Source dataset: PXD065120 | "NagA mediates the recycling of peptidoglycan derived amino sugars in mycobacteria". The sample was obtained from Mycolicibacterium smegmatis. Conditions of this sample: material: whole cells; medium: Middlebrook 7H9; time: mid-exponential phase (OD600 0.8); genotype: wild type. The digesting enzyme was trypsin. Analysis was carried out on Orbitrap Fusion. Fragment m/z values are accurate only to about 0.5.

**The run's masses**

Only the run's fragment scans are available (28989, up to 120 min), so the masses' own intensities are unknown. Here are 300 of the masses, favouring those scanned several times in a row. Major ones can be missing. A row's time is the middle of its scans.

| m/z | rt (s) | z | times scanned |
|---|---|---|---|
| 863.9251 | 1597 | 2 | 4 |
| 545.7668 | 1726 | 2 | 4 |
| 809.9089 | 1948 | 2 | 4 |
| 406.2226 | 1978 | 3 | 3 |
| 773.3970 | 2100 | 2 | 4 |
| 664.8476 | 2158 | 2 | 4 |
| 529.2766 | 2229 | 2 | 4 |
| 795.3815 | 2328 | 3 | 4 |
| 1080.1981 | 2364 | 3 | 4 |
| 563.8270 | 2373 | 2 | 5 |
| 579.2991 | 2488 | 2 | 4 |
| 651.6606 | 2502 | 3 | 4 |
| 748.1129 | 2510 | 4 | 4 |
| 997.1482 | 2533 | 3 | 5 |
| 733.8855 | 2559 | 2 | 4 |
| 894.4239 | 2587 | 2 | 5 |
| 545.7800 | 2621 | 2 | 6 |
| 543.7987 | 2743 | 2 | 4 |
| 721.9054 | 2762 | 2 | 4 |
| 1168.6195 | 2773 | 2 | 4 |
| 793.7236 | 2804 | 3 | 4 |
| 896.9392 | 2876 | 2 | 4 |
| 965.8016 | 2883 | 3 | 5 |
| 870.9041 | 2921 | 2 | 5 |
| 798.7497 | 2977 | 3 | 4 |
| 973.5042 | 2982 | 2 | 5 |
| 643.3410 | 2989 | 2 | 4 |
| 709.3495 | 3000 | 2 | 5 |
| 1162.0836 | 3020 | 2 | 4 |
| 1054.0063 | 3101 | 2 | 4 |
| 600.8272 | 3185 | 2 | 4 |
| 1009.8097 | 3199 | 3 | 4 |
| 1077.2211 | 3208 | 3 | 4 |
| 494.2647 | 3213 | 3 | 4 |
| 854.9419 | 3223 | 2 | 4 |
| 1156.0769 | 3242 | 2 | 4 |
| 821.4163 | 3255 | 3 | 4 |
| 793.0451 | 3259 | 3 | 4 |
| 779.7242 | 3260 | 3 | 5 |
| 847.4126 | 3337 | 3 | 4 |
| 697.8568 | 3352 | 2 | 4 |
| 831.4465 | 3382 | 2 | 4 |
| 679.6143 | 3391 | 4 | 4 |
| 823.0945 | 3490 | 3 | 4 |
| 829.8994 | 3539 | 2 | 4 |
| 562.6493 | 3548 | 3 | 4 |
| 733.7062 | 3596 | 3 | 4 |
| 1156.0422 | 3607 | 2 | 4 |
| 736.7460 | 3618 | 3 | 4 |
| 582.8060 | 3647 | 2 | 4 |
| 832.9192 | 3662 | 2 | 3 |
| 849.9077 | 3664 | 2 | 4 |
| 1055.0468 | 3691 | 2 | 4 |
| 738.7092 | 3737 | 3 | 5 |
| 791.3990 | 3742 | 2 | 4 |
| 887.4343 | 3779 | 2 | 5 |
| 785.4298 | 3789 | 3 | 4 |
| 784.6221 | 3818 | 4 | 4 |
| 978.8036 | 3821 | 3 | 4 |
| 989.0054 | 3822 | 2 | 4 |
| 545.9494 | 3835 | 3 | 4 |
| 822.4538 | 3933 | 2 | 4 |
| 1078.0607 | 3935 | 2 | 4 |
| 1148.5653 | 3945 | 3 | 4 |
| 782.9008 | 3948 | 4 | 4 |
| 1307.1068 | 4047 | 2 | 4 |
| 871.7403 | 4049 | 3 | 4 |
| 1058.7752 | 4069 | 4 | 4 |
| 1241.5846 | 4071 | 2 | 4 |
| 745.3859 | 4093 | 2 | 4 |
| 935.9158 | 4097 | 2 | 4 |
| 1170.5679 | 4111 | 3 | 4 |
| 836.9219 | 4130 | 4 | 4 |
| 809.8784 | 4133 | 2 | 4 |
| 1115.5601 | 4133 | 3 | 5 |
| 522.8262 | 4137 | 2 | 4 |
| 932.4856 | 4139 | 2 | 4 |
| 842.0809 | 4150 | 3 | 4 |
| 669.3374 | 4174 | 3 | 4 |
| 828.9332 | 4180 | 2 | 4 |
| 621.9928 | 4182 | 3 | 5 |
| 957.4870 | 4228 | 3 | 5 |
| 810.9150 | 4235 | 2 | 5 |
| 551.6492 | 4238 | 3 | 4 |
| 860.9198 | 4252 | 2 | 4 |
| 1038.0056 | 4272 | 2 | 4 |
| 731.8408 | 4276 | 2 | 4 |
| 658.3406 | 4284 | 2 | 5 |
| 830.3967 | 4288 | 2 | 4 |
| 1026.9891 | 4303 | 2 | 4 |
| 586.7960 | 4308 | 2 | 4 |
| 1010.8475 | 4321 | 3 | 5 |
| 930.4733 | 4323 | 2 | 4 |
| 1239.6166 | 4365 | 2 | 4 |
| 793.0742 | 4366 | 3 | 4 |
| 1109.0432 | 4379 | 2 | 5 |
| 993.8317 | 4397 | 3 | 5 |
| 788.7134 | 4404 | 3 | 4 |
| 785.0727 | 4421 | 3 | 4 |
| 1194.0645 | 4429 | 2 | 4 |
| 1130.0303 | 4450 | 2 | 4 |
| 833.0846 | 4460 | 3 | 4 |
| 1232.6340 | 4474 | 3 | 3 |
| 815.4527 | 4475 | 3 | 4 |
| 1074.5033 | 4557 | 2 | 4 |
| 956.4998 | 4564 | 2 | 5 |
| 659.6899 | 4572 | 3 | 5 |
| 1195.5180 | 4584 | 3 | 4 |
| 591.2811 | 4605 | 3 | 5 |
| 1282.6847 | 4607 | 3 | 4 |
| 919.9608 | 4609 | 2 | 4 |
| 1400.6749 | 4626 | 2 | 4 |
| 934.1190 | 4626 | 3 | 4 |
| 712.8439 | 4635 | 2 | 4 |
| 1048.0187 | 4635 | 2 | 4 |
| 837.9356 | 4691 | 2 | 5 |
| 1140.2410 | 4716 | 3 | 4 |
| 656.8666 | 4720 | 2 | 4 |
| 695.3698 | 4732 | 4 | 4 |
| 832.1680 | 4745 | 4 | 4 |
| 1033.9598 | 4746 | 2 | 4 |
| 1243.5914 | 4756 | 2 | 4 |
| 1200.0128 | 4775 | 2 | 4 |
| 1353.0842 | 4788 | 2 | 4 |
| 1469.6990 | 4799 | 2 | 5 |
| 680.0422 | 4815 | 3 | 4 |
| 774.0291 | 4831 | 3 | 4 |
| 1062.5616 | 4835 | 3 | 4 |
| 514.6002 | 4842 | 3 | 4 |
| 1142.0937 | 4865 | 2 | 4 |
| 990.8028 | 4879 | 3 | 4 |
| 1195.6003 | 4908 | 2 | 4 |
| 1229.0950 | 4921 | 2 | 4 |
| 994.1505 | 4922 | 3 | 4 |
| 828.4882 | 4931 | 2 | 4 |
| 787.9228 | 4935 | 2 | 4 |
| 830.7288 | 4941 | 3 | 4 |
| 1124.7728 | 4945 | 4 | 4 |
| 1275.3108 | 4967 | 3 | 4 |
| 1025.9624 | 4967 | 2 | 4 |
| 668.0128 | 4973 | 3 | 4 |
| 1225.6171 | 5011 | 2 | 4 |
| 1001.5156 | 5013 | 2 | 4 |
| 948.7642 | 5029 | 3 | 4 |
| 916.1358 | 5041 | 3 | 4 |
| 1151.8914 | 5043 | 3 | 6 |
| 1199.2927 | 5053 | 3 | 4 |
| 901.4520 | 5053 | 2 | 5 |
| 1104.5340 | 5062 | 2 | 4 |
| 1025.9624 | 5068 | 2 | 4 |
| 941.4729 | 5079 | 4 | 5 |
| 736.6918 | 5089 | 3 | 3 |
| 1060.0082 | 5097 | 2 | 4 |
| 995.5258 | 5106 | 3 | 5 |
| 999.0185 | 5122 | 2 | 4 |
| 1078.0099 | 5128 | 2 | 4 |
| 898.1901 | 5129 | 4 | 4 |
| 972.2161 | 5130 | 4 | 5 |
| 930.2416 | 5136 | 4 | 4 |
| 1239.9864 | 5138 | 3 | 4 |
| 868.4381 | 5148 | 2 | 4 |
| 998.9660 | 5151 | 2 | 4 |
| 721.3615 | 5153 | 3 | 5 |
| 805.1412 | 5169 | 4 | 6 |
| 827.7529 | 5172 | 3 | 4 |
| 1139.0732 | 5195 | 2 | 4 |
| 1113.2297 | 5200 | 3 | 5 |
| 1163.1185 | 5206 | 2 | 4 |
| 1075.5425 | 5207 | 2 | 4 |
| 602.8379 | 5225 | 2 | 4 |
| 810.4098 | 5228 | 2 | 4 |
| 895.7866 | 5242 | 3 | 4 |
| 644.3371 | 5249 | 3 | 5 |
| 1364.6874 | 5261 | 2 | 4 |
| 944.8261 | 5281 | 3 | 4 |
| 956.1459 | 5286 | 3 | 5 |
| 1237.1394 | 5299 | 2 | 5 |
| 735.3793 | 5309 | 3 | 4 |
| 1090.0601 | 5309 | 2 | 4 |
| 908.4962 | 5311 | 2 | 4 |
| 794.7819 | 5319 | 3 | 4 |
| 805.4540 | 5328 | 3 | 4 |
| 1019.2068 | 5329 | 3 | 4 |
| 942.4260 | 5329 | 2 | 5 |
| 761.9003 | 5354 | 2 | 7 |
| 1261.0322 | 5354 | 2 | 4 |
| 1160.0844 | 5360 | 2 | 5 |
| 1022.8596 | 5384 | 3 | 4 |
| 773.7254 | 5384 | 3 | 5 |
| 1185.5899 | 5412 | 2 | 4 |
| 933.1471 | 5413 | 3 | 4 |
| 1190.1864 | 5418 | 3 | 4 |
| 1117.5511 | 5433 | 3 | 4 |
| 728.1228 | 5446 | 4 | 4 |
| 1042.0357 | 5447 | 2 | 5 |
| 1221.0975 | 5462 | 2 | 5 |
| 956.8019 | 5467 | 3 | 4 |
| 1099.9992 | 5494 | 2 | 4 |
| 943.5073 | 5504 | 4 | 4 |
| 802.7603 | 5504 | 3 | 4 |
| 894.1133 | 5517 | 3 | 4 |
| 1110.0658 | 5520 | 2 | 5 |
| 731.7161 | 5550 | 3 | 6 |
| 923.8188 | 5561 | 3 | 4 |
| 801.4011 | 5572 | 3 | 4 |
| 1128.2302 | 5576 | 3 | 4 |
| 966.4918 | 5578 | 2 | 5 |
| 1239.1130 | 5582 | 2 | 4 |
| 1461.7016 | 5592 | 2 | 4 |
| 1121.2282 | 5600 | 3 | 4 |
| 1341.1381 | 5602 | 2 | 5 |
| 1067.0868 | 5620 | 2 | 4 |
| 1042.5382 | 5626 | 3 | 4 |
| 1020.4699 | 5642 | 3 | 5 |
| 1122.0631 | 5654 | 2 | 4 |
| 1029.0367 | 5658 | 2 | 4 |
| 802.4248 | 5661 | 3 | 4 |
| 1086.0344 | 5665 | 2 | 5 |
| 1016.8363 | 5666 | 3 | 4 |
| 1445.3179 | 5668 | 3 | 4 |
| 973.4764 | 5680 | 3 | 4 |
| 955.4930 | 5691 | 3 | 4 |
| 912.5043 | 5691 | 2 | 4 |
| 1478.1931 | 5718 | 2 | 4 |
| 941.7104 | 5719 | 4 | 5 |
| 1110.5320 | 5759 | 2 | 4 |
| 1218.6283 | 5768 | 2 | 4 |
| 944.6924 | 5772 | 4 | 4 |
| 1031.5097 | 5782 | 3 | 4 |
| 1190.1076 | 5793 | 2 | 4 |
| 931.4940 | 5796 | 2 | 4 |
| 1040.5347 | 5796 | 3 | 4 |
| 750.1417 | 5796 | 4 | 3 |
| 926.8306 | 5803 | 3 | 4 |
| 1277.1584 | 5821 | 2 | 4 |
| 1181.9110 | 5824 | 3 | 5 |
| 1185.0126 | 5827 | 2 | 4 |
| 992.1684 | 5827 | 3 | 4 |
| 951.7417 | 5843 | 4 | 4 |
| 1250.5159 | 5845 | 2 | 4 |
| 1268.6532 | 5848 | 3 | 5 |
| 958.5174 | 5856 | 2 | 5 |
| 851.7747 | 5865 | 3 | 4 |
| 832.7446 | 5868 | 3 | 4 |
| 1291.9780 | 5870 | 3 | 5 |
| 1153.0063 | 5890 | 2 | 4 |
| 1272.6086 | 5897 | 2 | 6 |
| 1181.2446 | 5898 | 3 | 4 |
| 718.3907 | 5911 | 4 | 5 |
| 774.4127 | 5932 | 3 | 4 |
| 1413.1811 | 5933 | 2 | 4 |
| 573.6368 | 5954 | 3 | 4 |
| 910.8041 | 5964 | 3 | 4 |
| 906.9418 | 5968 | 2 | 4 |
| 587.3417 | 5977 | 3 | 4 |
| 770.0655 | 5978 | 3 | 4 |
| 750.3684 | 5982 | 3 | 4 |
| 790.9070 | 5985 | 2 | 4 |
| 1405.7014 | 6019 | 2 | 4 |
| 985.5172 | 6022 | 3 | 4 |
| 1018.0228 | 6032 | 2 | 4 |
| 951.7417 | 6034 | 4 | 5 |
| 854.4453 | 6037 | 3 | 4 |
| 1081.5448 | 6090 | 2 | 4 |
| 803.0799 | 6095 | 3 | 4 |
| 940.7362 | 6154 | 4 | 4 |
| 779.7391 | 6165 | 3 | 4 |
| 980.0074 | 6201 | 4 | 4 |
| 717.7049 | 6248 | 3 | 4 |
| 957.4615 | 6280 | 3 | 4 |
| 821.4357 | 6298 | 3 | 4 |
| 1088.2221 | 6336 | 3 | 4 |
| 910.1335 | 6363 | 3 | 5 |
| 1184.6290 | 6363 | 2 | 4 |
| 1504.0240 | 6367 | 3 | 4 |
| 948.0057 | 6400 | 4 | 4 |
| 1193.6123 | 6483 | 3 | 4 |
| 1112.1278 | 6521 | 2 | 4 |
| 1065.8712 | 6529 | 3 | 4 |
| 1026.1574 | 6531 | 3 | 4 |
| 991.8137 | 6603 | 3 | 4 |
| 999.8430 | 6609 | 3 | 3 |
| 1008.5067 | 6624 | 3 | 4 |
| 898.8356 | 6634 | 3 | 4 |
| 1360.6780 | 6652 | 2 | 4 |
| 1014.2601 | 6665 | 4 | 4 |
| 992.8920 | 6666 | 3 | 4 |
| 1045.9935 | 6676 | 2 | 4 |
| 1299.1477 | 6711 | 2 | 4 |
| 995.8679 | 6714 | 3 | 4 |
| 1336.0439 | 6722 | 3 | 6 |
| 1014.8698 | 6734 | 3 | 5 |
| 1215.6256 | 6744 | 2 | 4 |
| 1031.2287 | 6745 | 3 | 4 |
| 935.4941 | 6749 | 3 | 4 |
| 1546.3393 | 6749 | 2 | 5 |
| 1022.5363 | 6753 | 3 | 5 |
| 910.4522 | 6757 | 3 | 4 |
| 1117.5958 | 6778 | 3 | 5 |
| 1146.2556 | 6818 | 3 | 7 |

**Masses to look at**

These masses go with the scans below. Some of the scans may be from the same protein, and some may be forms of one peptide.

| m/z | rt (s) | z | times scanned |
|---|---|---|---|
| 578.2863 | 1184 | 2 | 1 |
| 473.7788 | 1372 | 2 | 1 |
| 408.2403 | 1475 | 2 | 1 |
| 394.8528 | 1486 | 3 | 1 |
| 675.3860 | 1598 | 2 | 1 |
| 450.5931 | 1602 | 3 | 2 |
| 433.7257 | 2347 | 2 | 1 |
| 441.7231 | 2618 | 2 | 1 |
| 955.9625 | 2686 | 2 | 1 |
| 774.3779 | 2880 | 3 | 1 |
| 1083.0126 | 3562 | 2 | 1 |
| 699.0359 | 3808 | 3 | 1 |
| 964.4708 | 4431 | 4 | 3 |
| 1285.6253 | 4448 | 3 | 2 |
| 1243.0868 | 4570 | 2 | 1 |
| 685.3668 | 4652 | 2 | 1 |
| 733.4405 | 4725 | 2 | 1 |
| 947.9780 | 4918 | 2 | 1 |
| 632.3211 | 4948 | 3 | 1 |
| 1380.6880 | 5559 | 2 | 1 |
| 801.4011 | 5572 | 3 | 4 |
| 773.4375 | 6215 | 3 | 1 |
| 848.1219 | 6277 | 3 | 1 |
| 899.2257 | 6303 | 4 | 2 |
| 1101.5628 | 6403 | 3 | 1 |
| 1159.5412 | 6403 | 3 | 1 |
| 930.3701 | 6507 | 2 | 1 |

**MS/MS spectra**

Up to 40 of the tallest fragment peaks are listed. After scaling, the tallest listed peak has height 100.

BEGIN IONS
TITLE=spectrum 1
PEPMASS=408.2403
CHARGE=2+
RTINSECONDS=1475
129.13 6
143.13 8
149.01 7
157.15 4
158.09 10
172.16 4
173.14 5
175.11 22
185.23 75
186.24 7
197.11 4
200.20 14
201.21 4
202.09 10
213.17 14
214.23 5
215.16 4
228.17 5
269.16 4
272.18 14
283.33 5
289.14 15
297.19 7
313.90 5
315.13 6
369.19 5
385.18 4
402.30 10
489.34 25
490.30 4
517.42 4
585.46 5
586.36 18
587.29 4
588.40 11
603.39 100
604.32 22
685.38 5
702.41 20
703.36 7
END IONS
Putative peptide: IVNSLGGR [99%]
Protein: Phosphoribosylglycinamide formyltransferase 2 Purt (purT, I7F6L3)
Labelled peaks:
157.15,y1-H2O
158.09,y1-NH3
175.11,y1
185.23,a2
213.17,b2
272.18,y3-NH3
289.14,y3
385.18,y4-NH3
402.30,y4
489.34,y5
490.30,y5+i
586.36,y6-NH3
587.29,y6-NH3+i
603.39,y6
604.32,y6+i
685.38,y7-NH3
702.41,y7
703.36,y7+i

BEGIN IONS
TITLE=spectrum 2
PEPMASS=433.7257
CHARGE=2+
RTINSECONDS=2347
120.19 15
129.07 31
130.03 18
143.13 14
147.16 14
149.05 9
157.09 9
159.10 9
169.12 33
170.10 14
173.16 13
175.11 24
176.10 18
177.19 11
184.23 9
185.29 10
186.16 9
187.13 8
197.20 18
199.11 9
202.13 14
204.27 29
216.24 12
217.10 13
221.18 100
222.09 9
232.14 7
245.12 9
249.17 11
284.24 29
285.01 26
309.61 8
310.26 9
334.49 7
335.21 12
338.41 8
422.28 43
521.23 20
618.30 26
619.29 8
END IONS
Putative peptide: TFPVSMGK [99%]
Protein: ErfK/YbiS/YcfS/YnhG family protein (MSMEI_0226, I7FVU1)
Labelled peaks:
120.19,immonium F
129.07,y1-H2O
147.16,y1
204.27,y2
221.18,a2
232.14,b2-NH3
249.17,b2
335.21,y3
422.28,y4
521.23,y5
618.30,y6
619.29,y6+i

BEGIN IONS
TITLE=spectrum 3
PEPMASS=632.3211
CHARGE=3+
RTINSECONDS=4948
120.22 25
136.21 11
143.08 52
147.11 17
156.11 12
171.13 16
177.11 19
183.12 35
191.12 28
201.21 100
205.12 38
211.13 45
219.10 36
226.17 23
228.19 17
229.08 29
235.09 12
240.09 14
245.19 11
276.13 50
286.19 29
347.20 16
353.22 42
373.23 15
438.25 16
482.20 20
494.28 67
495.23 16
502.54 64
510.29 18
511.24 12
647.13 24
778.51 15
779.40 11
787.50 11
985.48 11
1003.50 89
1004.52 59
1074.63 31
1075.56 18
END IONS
Putative peptide: EVGIGFAFAPQFHPSYK [99%]
Protein: Anthranilate phosphoribosyltransferase (trpD, A0R048)
Labelled peaks:
120.22,immonium F
136.21,immonium Y
147.11,y1
201.21,a2
211.13,b2-H2O
229.08,b2
286.19,b3
494.28,y4
502.54,y8²⁺
647.13,y11²⁺
778.51,y6
985.48,y8-H2O
1003.50,y8
1004.52,y8+i
1074.63,y9
1075.56,y9+i

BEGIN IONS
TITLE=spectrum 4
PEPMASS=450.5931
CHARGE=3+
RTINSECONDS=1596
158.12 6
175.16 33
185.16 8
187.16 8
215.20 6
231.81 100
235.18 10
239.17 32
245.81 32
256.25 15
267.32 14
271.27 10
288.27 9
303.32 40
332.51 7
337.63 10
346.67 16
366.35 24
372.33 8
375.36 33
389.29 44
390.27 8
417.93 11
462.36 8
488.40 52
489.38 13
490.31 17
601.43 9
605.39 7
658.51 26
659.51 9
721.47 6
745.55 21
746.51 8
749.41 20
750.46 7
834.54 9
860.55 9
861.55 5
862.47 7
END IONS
Putative peptide: VRPHDSGLVTLR [99%]
Protein: Phosphoribosylglycinamide formyltransferase 2 Purt (purT, I7F6L3)
Labelled peaks:
158.12,y1-NH3
175.16,y1
231.81,b6³⁺
239.17,b2-NH3
245.81,b4²⁺
256.25,b2
271.27,y2-NH3
288.27,y2
303.32,b5²⁺
337.63,b6-H2O²⁺
346.67,b6²⁺
366.35,b7-H2O²⁺
372.33,y3-NH3
375.36,b7²⁺
389.29,y3
390.27,y3+i
417.93,y11³⁺
462.36,a4
488.40,y4
489.38,y4+i
490.31,b4
601.43,y5
605.39,b5
658.51,y6
659.51,y6+i
745.55,y7
746.51,y7+i
749.41,b7
750.46,b7+i
860.55,y8
861.55,y8+i
862.47,b8

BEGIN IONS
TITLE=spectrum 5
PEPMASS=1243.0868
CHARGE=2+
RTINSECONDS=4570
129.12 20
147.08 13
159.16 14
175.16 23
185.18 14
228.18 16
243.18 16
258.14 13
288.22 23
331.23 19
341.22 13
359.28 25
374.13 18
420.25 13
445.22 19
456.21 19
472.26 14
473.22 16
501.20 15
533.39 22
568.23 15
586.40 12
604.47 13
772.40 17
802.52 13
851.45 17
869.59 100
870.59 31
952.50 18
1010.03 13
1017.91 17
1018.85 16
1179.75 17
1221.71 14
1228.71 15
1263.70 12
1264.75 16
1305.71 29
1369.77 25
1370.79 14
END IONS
Putative peptide: SDNGVLESWQPQQM(ox)PPAALDSAK [99%]
Protein: Phosphoribosylglycinamide formyltransferase 2 Purt (purT, I7F6L3)
Labelled peaks:
129.12,y1-H2O
147.08,y1
159.16,immonium W
175.16,a2
185.18,b2-H2O
288.22,y3-NH3
374.13,b4
420.25,y4
445.22,a5
456.21,b5-NH3
473.22,b5
533.39,y5
568.23,b6-H2O
586.40,b6 or y6-H2O
604.47,y6
772.40,y8
802.52,b8
851.45,y9-H2O
869.59,y9
870.59,y9+i
1369.77,y13
1370.79,y13+i

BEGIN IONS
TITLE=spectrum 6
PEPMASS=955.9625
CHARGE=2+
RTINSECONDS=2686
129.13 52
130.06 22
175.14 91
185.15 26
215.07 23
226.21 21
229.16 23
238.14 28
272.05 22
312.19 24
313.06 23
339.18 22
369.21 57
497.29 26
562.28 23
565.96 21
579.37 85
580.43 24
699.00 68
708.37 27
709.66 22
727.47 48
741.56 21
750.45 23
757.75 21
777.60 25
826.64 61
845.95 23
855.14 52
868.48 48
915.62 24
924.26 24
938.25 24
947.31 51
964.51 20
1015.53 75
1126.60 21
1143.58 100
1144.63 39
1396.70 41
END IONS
Putative peptide: TTGPTGPGVQFC(cam)EPIGHR [99%]
Protein: Phosphoribosylglycinamide formyltransferase 2 Purt (purT, I7F6L3)
Labelled peaks:
175.14,y1 or a2
185.15,b2-H2O
312.19,y2
339.18,b4-H2O
369.21,y3
497.29,b6-H2O
562.28,y5-NH3
579.37,y5
580.43,y5+i
699.00,y12²⁺
708.37,y6
727.47,y13²⁺
750.45,b9-H2O
826.64,y15²⁺
845.95,y16-H2O²⁺
855.14,y16²⁺
868.48,y7
947.31,parent-H2O²⁺
1015.53,y8
1126.60,y9-NH3
1143.58,y9
1144.63,y9+i
1396.70,y12

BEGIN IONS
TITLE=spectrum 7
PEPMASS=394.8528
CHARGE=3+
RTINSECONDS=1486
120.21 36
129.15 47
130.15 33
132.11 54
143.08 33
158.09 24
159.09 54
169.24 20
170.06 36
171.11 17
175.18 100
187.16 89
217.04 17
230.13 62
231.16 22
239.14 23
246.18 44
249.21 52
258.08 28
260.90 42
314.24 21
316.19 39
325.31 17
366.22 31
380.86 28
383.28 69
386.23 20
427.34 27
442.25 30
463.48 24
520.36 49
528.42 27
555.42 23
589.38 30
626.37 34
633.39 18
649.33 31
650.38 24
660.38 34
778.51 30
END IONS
Putative peptide: AWFEEHHAR [99%]
Protein: Cis-3-chloroacrylic acid dehalogenase, putative (MSMEG_3359, A0QXM8)
Labelled peaks:
120.21,immonium F
158.09,y1-NH3
159.09,immonium W
175.18,y1
230.13,a2
246.18,y2
258.08,b2
260.90,y4²⁺
325.31,y5²⁺
380.86,y6-H2O²⁺
383.28,y3
463.48,y7²⁺
520.36,y4
649.33,y5
778.51,y6

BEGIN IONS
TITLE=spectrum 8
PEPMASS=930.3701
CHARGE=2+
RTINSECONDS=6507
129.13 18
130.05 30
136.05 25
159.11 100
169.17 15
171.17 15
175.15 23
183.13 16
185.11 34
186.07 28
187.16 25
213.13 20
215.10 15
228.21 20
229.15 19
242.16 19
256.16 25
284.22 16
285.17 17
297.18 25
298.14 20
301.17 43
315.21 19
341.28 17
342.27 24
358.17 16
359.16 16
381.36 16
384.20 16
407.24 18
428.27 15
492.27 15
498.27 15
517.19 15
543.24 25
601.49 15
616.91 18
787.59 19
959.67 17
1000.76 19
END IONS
Putative peptide: GGWYDQPDGASDWQMF [60%]
Protein: ErfK/YbiS/YcfS/YnhG family protein (MSMEI_0226, I7FVU1), if the peptide is right
Labelled peaks:
136.05,immonium Y
159.11,immonium W
297.18,y2
301.17,b3
407.24,y3-H2O

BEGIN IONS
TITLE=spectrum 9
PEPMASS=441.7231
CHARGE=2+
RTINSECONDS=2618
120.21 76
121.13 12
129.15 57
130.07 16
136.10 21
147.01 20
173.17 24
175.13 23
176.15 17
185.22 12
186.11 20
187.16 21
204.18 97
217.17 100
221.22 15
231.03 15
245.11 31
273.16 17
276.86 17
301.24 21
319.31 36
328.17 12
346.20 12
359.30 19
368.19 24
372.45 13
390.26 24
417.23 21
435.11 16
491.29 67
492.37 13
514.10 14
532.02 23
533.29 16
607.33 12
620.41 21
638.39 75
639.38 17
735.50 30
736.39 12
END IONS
Putative peptide: TFPVSM(ox)GK [98%]
Protein: ErfK/YbiS/YcfS/YnhG family protein (MSMEI_0226, I7FVU1)
Labelled peaks:
120.21,immonium F
129.15,y1-H2O
147.01,y1
186.11,y2-H2O
204.18,y2
221.22,a2
231.03,b2-H2O
328.17,b3-H2O
346.20,b3
514.10,b5-H2O
532.02,b5

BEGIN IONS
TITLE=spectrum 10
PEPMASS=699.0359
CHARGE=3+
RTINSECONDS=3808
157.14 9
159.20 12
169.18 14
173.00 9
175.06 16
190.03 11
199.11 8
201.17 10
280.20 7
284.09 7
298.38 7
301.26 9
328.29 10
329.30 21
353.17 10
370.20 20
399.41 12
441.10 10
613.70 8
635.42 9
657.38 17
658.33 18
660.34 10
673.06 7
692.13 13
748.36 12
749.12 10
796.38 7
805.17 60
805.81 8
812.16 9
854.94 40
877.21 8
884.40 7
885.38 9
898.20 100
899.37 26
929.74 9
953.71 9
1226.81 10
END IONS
Putative peptide: DGQSVLLRPDDIEPAWKR [99%]
Protein: Phosphoribosylglycinamide formyltransferase 2 Purt (purT, I7F6L3)
Labelled peaks:
157.14,y1-H2O
159.20,immonium W
173.00,b2
175.06,y1
284.09,b3-NH3
301.26,b3
329.30,y5²⁺
370.20,b4-H2O
613.70,y10²⁺
657.38,y5
692.13,y11²⁺
748.36,y12²⁺
805.17,y13²⁺
854.94,y14²⁺
898.20,y15²⁺
1226.81,y10

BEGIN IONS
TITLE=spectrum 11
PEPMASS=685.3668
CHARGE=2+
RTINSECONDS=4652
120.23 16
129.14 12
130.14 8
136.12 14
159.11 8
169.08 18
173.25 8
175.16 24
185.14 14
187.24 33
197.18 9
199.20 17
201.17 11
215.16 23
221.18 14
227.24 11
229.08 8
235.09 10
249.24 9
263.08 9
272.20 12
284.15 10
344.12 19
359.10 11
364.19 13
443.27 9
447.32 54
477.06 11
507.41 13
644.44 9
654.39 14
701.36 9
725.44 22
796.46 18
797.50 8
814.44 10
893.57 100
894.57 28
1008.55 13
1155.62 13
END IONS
Putative peptide: LTFDPAAFGFKR [99%]
Protein: Anthranilate phosphoribosyltransferase (trpD, A0R048)
Labelled peaks:
120.23,immonium F
175.16,y1
187.24,a2
197.18,b2-H2O
215.16,b2
344.12,b3-H2O
447.32,y8²⁺
507.41,y4
654.39,y5
725.44,y6
796.46,y7
797.50,y7+i
893.57,y8
894.57,y8+i
1008.55,y9
1155.62,y10

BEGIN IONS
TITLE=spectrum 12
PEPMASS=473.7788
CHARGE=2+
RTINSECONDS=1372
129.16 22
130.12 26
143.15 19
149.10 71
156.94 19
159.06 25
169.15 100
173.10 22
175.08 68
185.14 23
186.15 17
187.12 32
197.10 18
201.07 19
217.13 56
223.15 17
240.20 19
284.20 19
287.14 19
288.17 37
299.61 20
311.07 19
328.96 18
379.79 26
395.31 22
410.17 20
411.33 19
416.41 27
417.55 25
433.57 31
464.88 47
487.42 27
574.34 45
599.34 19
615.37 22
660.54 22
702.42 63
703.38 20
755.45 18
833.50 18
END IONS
Putative peptide: LMSQALRK [90%]
Labelled peaks:
129.16,y1-H2O
130.12,y1-NH3
217.13,a2
416.41,y3
464.88,parent-H2O²⁺
487.42,y4
615.37,y5
702.42,y6
703.38,y6+i
833.50,y7

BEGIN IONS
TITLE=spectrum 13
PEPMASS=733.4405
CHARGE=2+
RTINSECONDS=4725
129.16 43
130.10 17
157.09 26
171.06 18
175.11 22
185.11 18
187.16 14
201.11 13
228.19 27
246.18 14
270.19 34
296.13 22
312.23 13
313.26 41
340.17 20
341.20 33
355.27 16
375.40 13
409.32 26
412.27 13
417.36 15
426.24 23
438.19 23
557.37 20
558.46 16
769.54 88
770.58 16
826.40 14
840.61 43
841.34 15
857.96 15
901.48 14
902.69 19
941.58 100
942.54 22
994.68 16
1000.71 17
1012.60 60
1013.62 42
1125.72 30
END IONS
Putative peptide: LGVALATAPDVIVAR [99%]
Protein: Phosphoribosylglycinamide formyltransferase 2 Purt (purT, I7F6L3)
Labelled peaks:
157.09,y1-H2O
171.06,b2
175.11,y1
228.19,y2-H2O
246.18,y2
270.19,b3
313.26,a4
341.20,b4
426.24,a5
557.37,y5
769.54,y7
770.58,y7+i
840.61,y8
941.58,y9
942.54,y9+i
1012.60,y10
1013.62,y10+i
1125.72,y11

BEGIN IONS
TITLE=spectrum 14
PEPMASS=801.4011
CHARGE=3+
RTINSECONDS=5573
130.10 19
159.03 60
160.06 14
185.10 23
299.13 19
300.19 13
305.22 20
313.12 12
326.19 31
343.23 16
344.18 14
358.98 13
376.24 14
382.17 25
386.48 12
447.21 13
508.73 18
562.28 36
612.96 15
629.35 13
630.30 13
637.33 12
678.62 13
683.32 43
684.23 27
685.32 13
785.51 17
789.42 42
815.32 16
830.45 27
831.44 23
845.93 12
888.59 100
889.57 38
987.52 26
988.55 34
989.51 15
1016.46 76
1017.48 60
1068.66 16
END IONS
Putative peptide: WRPQDFWPSNTVVNIDAAGTK [99%]
Protein: ErfK/YbiS/YcfS/YnhG family protein (MSMEI_0226, I7FVU1)
Labelled peaks:
130.10,y1-NH3
159.03,immonium W
305.22,y3
326.19,b2-NH3
343.23,b2
376.24,y4
447.21,y5
508.73,b7²⁺
562.28,y6
683.32,b5
789.42,y8
830.45,b6
888.59,y9
889.57,y9+i
987.52,y10
1016.46,b7
1017.48,b7+i

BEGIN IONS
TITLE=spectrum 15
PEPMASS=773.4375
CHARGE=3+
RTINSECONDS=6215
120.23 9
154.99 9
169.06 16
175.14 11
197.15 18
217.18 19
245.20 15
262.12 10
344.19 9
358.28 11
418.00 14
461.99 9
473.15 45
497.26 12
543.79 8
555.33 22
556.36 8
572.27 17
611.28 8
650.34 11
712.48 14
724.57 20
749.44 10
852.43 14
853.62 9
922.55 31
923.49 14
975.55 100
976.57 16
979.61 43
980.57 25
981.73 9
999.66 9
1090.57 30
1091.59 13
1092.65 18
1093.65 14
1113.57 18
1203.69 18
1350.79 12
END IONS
Putative peptide: REIGVPTVFNLLGPLTNPAGPR [99%]
Protein: Anthranilate phosphoribosyltransferase (trpD, A0R048)
Labelled peaks:
120.23,immonium F
175.14,y1
461.99,y9²⁺
497.26,y5
555.33,b5
556.36,b5+i
611.28,y6
712.48,y7
852.43,b8
853.62,b8+i
922.55,y9
923.49,y9+i
979.61,y10
980.57,y10+i
999.66,b9
1092.65,y11
1093.65,y11+i
1113.57,b10

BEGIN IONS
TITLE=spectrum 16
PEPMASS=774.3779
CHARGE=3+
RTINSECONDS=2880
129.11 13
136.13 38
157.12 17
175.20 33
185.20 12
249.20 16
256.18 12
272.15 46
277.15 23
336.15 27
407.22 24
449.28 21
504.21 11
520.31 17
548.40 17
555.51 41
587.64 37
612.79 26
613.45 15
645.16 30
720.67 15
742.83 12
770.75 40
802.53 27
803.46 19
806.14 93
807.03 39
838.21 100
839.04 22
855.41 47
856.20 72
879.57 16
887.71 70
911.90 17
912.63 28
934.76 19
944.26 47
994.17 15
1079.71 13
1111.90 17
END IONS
Putative peptide: VGDYLVATVDDSTHQM(ox)EIRR [99%]
Protein: ErfK/YbiS/YcfS/YnhG family protein (MSMEI_0226, I7FVU1)
Labelled peaks:
129.11,a2
136.13,immonium Y
157.12,b2
175.20,y1
272.15,b3
407.22,a4
520.31,a5
548.40,b5
587.64,y9²⁺
645.16,y10²⁺
742.83,y12-H2O²⁺
802.53,y13²⁺
838.21,y14²⁺
887.71,y15²⁺
944.26,y16²⁺
1111.90,y19²⁺

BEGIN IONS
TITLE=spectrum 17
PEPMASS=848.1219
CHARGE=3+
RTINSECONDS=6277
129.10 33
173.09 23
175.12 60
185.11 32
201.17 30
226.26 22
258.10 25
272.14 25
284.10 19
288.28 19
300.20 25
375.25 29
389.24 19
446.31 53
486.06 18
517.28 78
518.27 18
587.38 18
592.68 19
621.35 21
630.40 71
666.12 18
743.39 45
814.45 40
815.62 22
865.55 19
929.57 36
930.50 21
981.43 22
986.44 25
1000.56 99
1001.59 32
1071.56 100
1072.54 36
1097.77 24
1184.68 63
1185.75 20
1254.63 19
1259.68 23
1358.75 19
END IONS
Putative peptide: EKPQYVVAAESGVIAADALIAAAER [99%]
Protein: Phosphoribosylglycinamide formyltransferase 2 Purt (purT, I7F6L3)
Labelled peaks:
175.12,y1
258.10,b2
375.25,y3
446.31,y4
517.28,y5
518.27,y5+i
621.35,b12-H2O²⁺
630.40,y6
743.39,y7
814.45,y8
815.62,y8+i
929.57,y9
930.50,y9+i
986.44,b9
1000.56,y10
1001.59,y10+i
1071.56,y11
1072.54,y11+i
1184.68,y12 or b24²⁺
1259.68,b12
1358.75,b13

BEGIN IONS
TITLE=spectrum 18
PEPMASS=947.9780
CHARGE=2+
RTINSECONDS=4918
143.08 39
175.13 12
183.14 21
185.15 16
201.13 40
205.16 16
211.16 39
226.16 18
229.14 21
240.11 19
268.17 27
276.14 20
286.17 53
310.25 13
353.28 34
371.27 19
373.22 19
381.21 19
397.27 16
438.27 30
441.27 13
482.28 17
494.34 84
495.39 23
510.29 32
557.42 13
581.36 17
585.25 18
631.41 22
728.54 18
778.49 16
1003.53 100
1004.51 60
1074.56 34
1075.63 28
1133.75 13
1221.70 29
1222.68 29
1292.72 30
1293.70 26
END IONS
Same neutral mass as scan 3, in a different charge state and at about the same time. The peaks in common include that scan's b2, b3, y4, y6, y8 and y9.
Putative peptide: EVGIGFAFAPQFHPSYK [99%]
Protein: Anthranilate phosphoribosyltransferase (trpD, A0R048)
Labelled peaks:
201.13,a2
211.16,b2-H2O
229.14,b2
268.17,b3-H2O
286.17,b3
310.25,y2
371.27,a4
381.21,b4-H2O
397.27,y3
438.27,b5-H2O
494.34,y4
495.39,y4+i
585.25,b6-H2O
631.41,y5
778.49,y6
1003.53,y8
1004.51,y8+i
1074.56,y9
1075.63,y9+i
1221.70,y10
1292.72,y11
1293.70,y11+i

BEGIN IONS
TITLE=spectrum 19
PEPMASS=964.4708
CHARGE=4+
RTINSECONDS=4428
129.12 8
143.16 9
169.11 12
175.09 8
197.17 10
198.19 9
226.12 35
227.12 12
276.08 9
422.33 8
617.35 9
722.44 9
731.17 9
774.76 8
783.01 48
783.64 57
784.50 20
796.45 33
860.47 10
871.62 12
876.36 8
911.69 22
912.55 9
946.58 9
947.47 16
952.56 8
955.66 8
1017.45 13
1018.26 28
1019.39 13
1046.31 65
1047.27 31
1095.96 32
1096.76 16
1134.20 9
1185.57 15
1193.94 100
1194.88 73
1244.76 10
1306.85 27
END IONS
Putative peptide: AAADQETDTDPEPQPVVGPDAADHRPTVMLLGGGALSR [90%]
Protein: Phosphoribosylglycinamide formyltransferase 2 Purt (purT, I7F6L3)
Labelled peaks:
143.16,b2
175.09,y1
422.33,y9²⁺
617.35,y7
783.01,y15²⁺
796.45,y24³⁺
876.36,y17²⁺
911.69,y18²⁺ or b18²⁺
946.58,y28³⁺
1017.45,b20²⁺ or y20²⁺
1018.26,b10
1019.39,b10+i
1046.31,y21²⁺
1095.96,y22²⁺
1193.94,y24²⁺

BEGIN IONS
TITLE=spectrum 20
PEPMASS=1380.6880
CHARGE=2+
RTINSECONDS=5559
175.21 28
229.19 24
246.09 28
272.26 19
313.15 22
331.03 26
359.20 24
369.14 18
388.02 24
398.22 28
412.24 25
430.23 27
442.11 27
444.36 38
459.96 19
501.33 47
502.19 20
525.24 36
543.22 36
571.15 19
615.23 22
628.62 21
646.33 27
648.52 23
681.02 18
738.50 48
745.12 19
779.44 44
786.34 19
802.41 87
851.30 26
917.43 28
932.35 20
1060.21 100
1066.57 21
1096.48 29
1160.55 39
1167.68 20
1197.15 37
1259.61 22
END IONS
Putative peptide: GSSVLVVHGDDGLDELTTTTTSTIWR [90%]
Protein: Anthranilate phosphoribosyltransferase (trpD, A0R048)
Labelled peaks:
175.21,y1
313.15,b4-H2O
331.03,b4
444.36,b5
525.24,b6-H2O
543.22,b6
779.44,b8
1060.21,y19²⁺
1066.57,y9 or b11
1167.68,y10

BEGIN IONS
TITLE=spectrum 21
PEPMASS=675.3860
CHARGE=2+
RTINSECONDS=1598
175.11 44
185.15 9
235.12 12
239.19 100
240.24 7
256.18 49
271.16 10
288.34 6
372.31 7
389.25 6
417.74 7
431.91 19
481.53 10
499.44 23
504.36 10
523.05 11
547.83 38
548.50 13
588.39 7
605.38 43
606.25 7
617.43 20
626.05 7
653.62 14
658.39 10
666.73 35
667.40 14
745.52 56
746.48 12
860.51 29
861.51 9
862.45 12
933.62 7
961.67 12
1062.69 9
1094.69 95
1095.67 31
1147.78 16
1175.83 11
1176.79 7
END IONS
Same neutral mass as scan 4, at another charge and at about the same time. Shared peaks include scan 4's b5, b8, y1, y2, y3, y6, y7 and y8.
Putative peptide: VRPHDSGLVTLR [99%]
Protein: Phosphoribosylglycinamide formyltransferase 2 Purt (purT, I7F6L3)
Labelled peaks:
175.11,y1
239.19,b2-NH3
256.18,b2
271.16,y2-NH3
288.34,y2
372.31,y3-NH3
389.25,y3
431.91,b8²⁺
481.53,b9²⁺
499.44,y9²⁺
547.83,y10²⁺
588.39,b5-NH3
605.38,b5
606.25,b5+i
626.05,y11²⁺
658.39,y6
666.73,parent-H2O²⁺
745.52,y7
746.48,y7+i
860.51,y8
861.51,y8+i
862.45,b8
933.62,a9
961.67,b9
1062.69,b10
1094.69,y10
1095.67,y10+i
1175.83,b11
1176.79,b11+i

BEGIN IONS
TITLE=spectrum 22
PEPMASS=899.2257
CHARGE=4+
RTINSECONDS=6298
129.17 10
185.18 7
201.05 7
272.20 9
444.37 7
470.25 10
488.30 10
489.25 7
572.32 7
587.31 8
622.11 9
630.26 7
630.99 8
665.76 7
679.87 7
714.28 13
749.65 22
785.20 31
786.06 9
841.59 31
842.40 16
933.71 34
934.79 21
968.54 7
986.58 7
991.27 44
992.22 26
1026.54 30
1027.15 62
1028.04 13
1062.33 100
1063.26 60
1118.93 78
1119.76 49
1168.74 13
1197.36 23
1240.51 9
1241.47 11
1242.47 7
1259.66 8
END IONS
Putative peptide: EKPQYVVAAESGVIAADALIAAAERGDSEVLPTPR [99%]
Protein: Phosphoribosylglycinamide formyltransferase 2 Purt (purT, I7F6L3)
Labelled peaks:
272.20,y2
470.25,y4
630.26,b12²⁺
679.87,b13²⁺
714.28,y13²⁺
749.65,y14²⁺
785.20,y15²⁺
841.59,y16²⁺
933.71,y18²⁺
968.54,b9-H2O
986.58,b9
991.27,y19²⁺
1026.54,y20²⁺
1062.33,y21²⁺
1118.93,y22²⁺
1240.51,y25²⁺
1241.47,b12-H2O
1242.47,b12-H2O+i
1259.66,b12

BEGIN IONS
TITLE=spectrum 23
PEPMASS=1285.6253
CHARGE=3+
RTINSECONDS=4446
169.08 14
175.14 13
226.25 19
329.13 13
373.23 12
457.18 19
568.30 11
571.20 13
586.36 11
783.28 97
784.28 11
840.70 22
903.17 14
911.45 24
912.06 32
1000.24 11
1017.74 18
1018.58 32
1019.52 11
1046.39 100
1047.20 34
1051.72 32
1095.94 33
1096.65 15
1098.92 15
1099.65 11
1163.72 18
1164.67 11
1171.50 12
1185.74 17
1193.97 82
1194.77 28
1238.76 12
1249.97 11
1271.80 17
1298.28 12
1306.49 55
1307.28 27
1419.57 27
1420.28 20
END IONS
Same neutral mass as scan 19, at another charge and at about the same time. The peaks in common include that scan's y1, y15²⁺, y21²⁺, y22²⁺ and y24²⁺.
Putative peptide: AAADQETDTDPEPQPVVGPDAADHRPTVMLLGGGALSR [90%]
Protein: Phosphoribosylglycinamide formyltransferase 2 Purt (purT, I7F6L3)
Labelled peaks:
175.14,y1
329.13,b4
457.18,b5
568.30,b6-H2O
586.36,b6
783.28,y15²⁺
840.70,y16²⁺
911.45,y18²⁺ or b18²⁺
1017.74,y20²⁺ or b20²⁺
1018.58,b10 or y30³⁺
1046.39,y21²⁺
1095.94,y22²⁺
1193.97,y24²⁺
1271.80,y13
1306.49,y26²⁺
1419.57,y28²⁺

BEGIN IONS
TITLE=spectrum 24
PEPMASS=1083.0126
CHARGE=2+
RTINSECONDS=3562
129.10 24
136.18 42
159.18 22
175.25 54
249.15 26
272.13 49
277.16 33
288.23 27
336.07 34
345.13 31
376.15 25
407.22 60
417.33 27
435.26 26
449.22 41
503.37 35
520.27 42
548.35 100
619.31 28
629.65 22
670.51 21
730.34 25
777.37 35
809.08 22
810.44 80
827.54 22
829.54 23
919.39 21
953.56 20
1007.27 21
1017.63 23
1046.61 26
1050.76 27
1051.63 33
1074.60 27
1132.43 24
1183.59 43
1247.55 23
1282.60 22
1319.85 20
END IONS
Compared with scan 16, the neutral mass is about 156.10 Da lighter. The peaks in common include scan 16's b3, b5 and y1.
Putative peptide: VGDYLVATVDDSTHQM(ox)EIR [99%]
Protein: ErfK/YbiS/YcfS/YnhG family protein (MSMEI_0226, I7FVU1)
Labelled peaks:
129.10,a2
136.18,immonium Y
175.25,y1
272.13,b3
288.23,y2
407.22,a4
417.33,y3
435.26,b4
548.35,b5
619.31,a6
829.54,y6
1017.63,y8
1132.43,y9
1247.55,y10

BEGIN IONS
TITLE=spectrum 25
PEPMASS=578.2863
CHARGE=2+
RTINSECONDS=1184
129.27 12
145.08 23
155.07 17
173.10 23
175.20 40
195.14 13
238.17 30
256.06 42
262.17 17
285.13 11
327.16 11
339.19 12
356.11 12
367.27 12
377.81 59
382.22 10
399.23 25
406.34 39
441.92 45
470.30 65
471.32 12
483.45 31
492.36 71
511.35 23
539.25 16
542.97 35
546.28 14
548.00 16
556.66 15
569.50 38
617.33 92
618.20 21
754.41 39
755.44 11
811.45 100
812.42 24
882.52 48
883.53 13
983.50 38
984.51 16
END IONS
Putative peptide: ATTAGHFAHSR [99%]
Protein: Phosphoribosylglycinamide formyltransferase 2 Purt (purT, I7F6L3)
Labelled peaks:
145.08,a2
155.07,b2-H2O
173.10,b2
175.20,y1
256.06,b3-H2O
262.17,y2
327.16,b4-H2O
377.81,y6²⁺
382.22,y3-NH3
399.23,y3
406.34,y7²⁺
441.92,y8²⁺
470.30,y4
471.32,y4+i
492.36,y9²⁺
539.25,b6
542.97,y10²⁺
569.50,parent-H2O²⁺
617.33,y5
618.20,y5+i
754.41,y6
755.44,y6+i
811.45,y7
812.42,y7+i
882.52,y8
883.53,y8+i
983.50,y9
984.51,y9+i

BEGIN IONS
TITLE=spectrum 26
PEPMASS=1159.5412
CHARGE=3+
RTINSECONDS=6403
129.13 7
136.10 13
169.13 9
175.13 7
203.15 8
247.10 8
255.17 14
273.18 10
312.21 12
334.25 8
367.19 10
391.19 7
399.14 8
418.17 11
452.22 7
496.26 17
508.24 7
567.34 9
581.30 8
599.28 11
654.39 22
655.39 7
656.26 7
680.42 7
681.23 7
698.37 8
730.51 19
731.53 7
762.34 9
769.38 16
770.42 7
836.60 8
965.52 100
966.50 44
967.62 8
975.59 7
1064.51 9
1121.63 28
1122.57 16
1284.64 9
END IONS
Putative peptide: NGTYYVLEKFEDIVMDSSTYGVPVDSAEGYK [90%]
Protein: ErfK/YbiS/YcfS/YnhG family protein (MSMEI_0226, I7FVU1)
Labelled peaks:
129.13,y1-H2O
136.10,immonium Y
255.17,b3-H2O
273.18,b3
367.19,y3
418.17,b4-H2O
496.26,y4
567.34,y5
581.30,b5-H2O
599.28,b5
654.39,y6
655.39,y6+i
680.42,b6-H2O
681.23,b6-NH3
698.37,b6
730.51,b12²⁺
769.38,y7
770.42,y7+i
836.60,b14²⁺
965.52,y9
966.50,y9+i
1064.51,y10
1121.63,y11
1122.57,y11+i
1284.64,y12

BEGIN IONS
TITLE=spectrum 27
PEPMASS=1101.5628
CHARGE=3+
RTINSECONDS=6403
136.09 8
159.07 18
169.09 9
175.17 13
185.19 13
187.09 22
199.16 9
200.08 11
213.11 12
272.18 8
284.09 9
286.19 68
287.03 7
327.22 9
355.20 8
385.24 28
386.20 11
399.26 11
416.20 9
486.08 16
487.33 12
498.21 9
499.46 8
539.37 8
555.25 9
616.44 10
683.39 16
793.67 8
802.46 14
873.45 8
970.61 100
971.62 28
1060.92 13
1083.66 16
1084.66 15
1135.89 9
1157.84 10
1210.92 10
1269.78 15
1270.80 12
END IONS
Putative peptide: DAVVLNAAGAMVAHAGLASDAQWLPAWEAGLAR [99%]
Protein: Anthranilate phosphoribosyltransferase (trpD, A0R048)
Labelled peaks:
159.07,immonium W
169.09,b2-H2O
175.17,y1
187.09,b2
286.19,b3
385.24,b4
399.26,y4-NH3
416.20,y4
486.08,y9²⁺
487.33,y5
498.21,b5
616.44,y6
683.39,b7
802.46,y7
873.45,y8
970.61,y9
971.62,y9+i
1060.92,y20²⁺
1083.66,y10
1269.78,y11
1270.80,y11+i

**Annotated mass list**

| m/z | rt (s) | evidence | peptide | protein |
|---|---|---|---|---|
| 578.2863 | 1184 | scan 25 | ATTAGHFAHSR | purT |
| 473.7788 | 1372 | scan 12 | LMSQALRK | - |
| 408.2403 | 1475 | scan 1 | IVNSLGGR | purT |
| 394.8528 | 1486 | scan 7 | AWFEEHHAR | Cis-3-chloroacrylic acid dehalogenase, putative (A0QXM8) |
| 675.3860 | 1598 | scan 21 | VRPHDSGLVTLR | purT |
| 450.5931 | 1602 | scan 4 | VRPHDSGLVTLR | purT |
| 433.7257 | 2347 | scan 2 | TFPVSMGK | ErfK/YbiS/YcfS/YnhG family protein (I7FVU1) |
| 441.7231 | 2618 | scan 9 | TFPVSM(ox)GK | ErfK/YbiS/YcfS/YnhG family protein (I7FVU1) |
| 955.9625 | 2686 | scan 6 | TTGPTGPGVQFC(cam)EPIGHR | purT |
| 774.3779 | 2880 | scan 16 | VGDYLVATVDDSTHQM(ox)EIRR | ErfK/YbiS/YcfS/YnhG family protein (I7FVU1) |
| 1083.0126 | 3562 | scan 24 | VGDYLVATVDDSTHQM(ox)EIR | ErfK/YbiS/YcfS/YnhG family protein (I7FVU1) |
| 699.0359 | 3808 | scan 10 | DGQSVLLRPDDIEPAWKR | purT |
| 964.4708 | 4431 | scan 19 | AAADQETDTDPEPQPVVGPDAADHRPTVMLLGGGALSR | purT |
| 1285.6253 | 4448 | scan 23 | AAADQETDTDPEPQPVVGPDAADHRPTVMLLGGGALSR | purT |
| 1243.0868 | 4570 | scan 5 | SDNGVLESWQPQQM(ox)PPAALDSAK | purT |
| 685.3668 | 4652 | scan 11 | LTFDPAAFGFKR | trpD |
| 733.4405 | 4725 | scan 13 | LGVALATAPDVIVAR | purT |
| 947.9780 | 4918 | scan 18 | EVGIGFAFAPQFHPSYK | trpD |
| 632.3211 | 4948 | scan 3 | EVGIGFAFAPQFHPSYK | trpD |
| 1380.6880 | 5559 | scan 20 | GSSVLVVHGDDGLDELTTTTTSTIWR | trpD |
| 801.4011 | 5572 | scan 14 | WRPQDFWPSNTVVNIDAAGTK | ErfK/YbiS/YcfS/YnhG family protein (I7FVU1) |
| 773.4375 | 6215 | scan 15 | REIGVPTVFNLLGPLTNPAGPR | trpD |
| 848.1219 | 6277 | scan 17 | EKPQYVVAAESGVIAADALIAAAER | purT |
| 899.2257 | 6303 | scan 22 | EKPQYVVAAESGVIAADALIAAAERGDSEVLPTPR | purT |
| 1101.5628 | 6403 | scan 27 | DAVVLNAAGAMVAHAGLASDAQWLPAWEAGLAR | trpD |
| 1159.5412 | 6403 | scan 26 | NGTYYVLEKFEDIVMDSSTYGVPVDSAEGYK | ErfK/YbiS/YcfS/YnhG family protein (I7FVU1) |
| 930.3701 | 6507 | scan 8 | GGWYDQPDGASDWQMF (uncertain) | ErfK/YbiS/YcfS/YnhG family protein (I7FVU1), if the peptide is right |

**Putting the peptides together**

- Scans 1, 4, 5, 6, 10, 13, 17, 19, 21, 22, 23 and 25: 10 peptides of Phosphoribosylglycinamide formyltransferase 2 Purt (purT, I7F6L3). These scans cover residues 72-109, 157-191, 248-276, 296-313, 315-337, 343-350, 371-382 and 456-470 of its 484 residues.
- Scans 2, 9, 14, 16, 24 and 26: 5 peptides of ErfK/YbiS/YcfS/YnhG family protein (MSMEI_0226, I7FVU1). These scans cover residues 177-197, 202-221, 228-235 and 244-274 of its 352 residues. Scan 8 may belong here too.
- Scans 3, 11, 15, 18, 20 and 27: 5 peptides of Anthranilate phosphoribosyltransferase (trpD, A0R048). These scans cover residues 165-181, 188-209, 232-257, 266-277 and 308-340 of its 364 residues.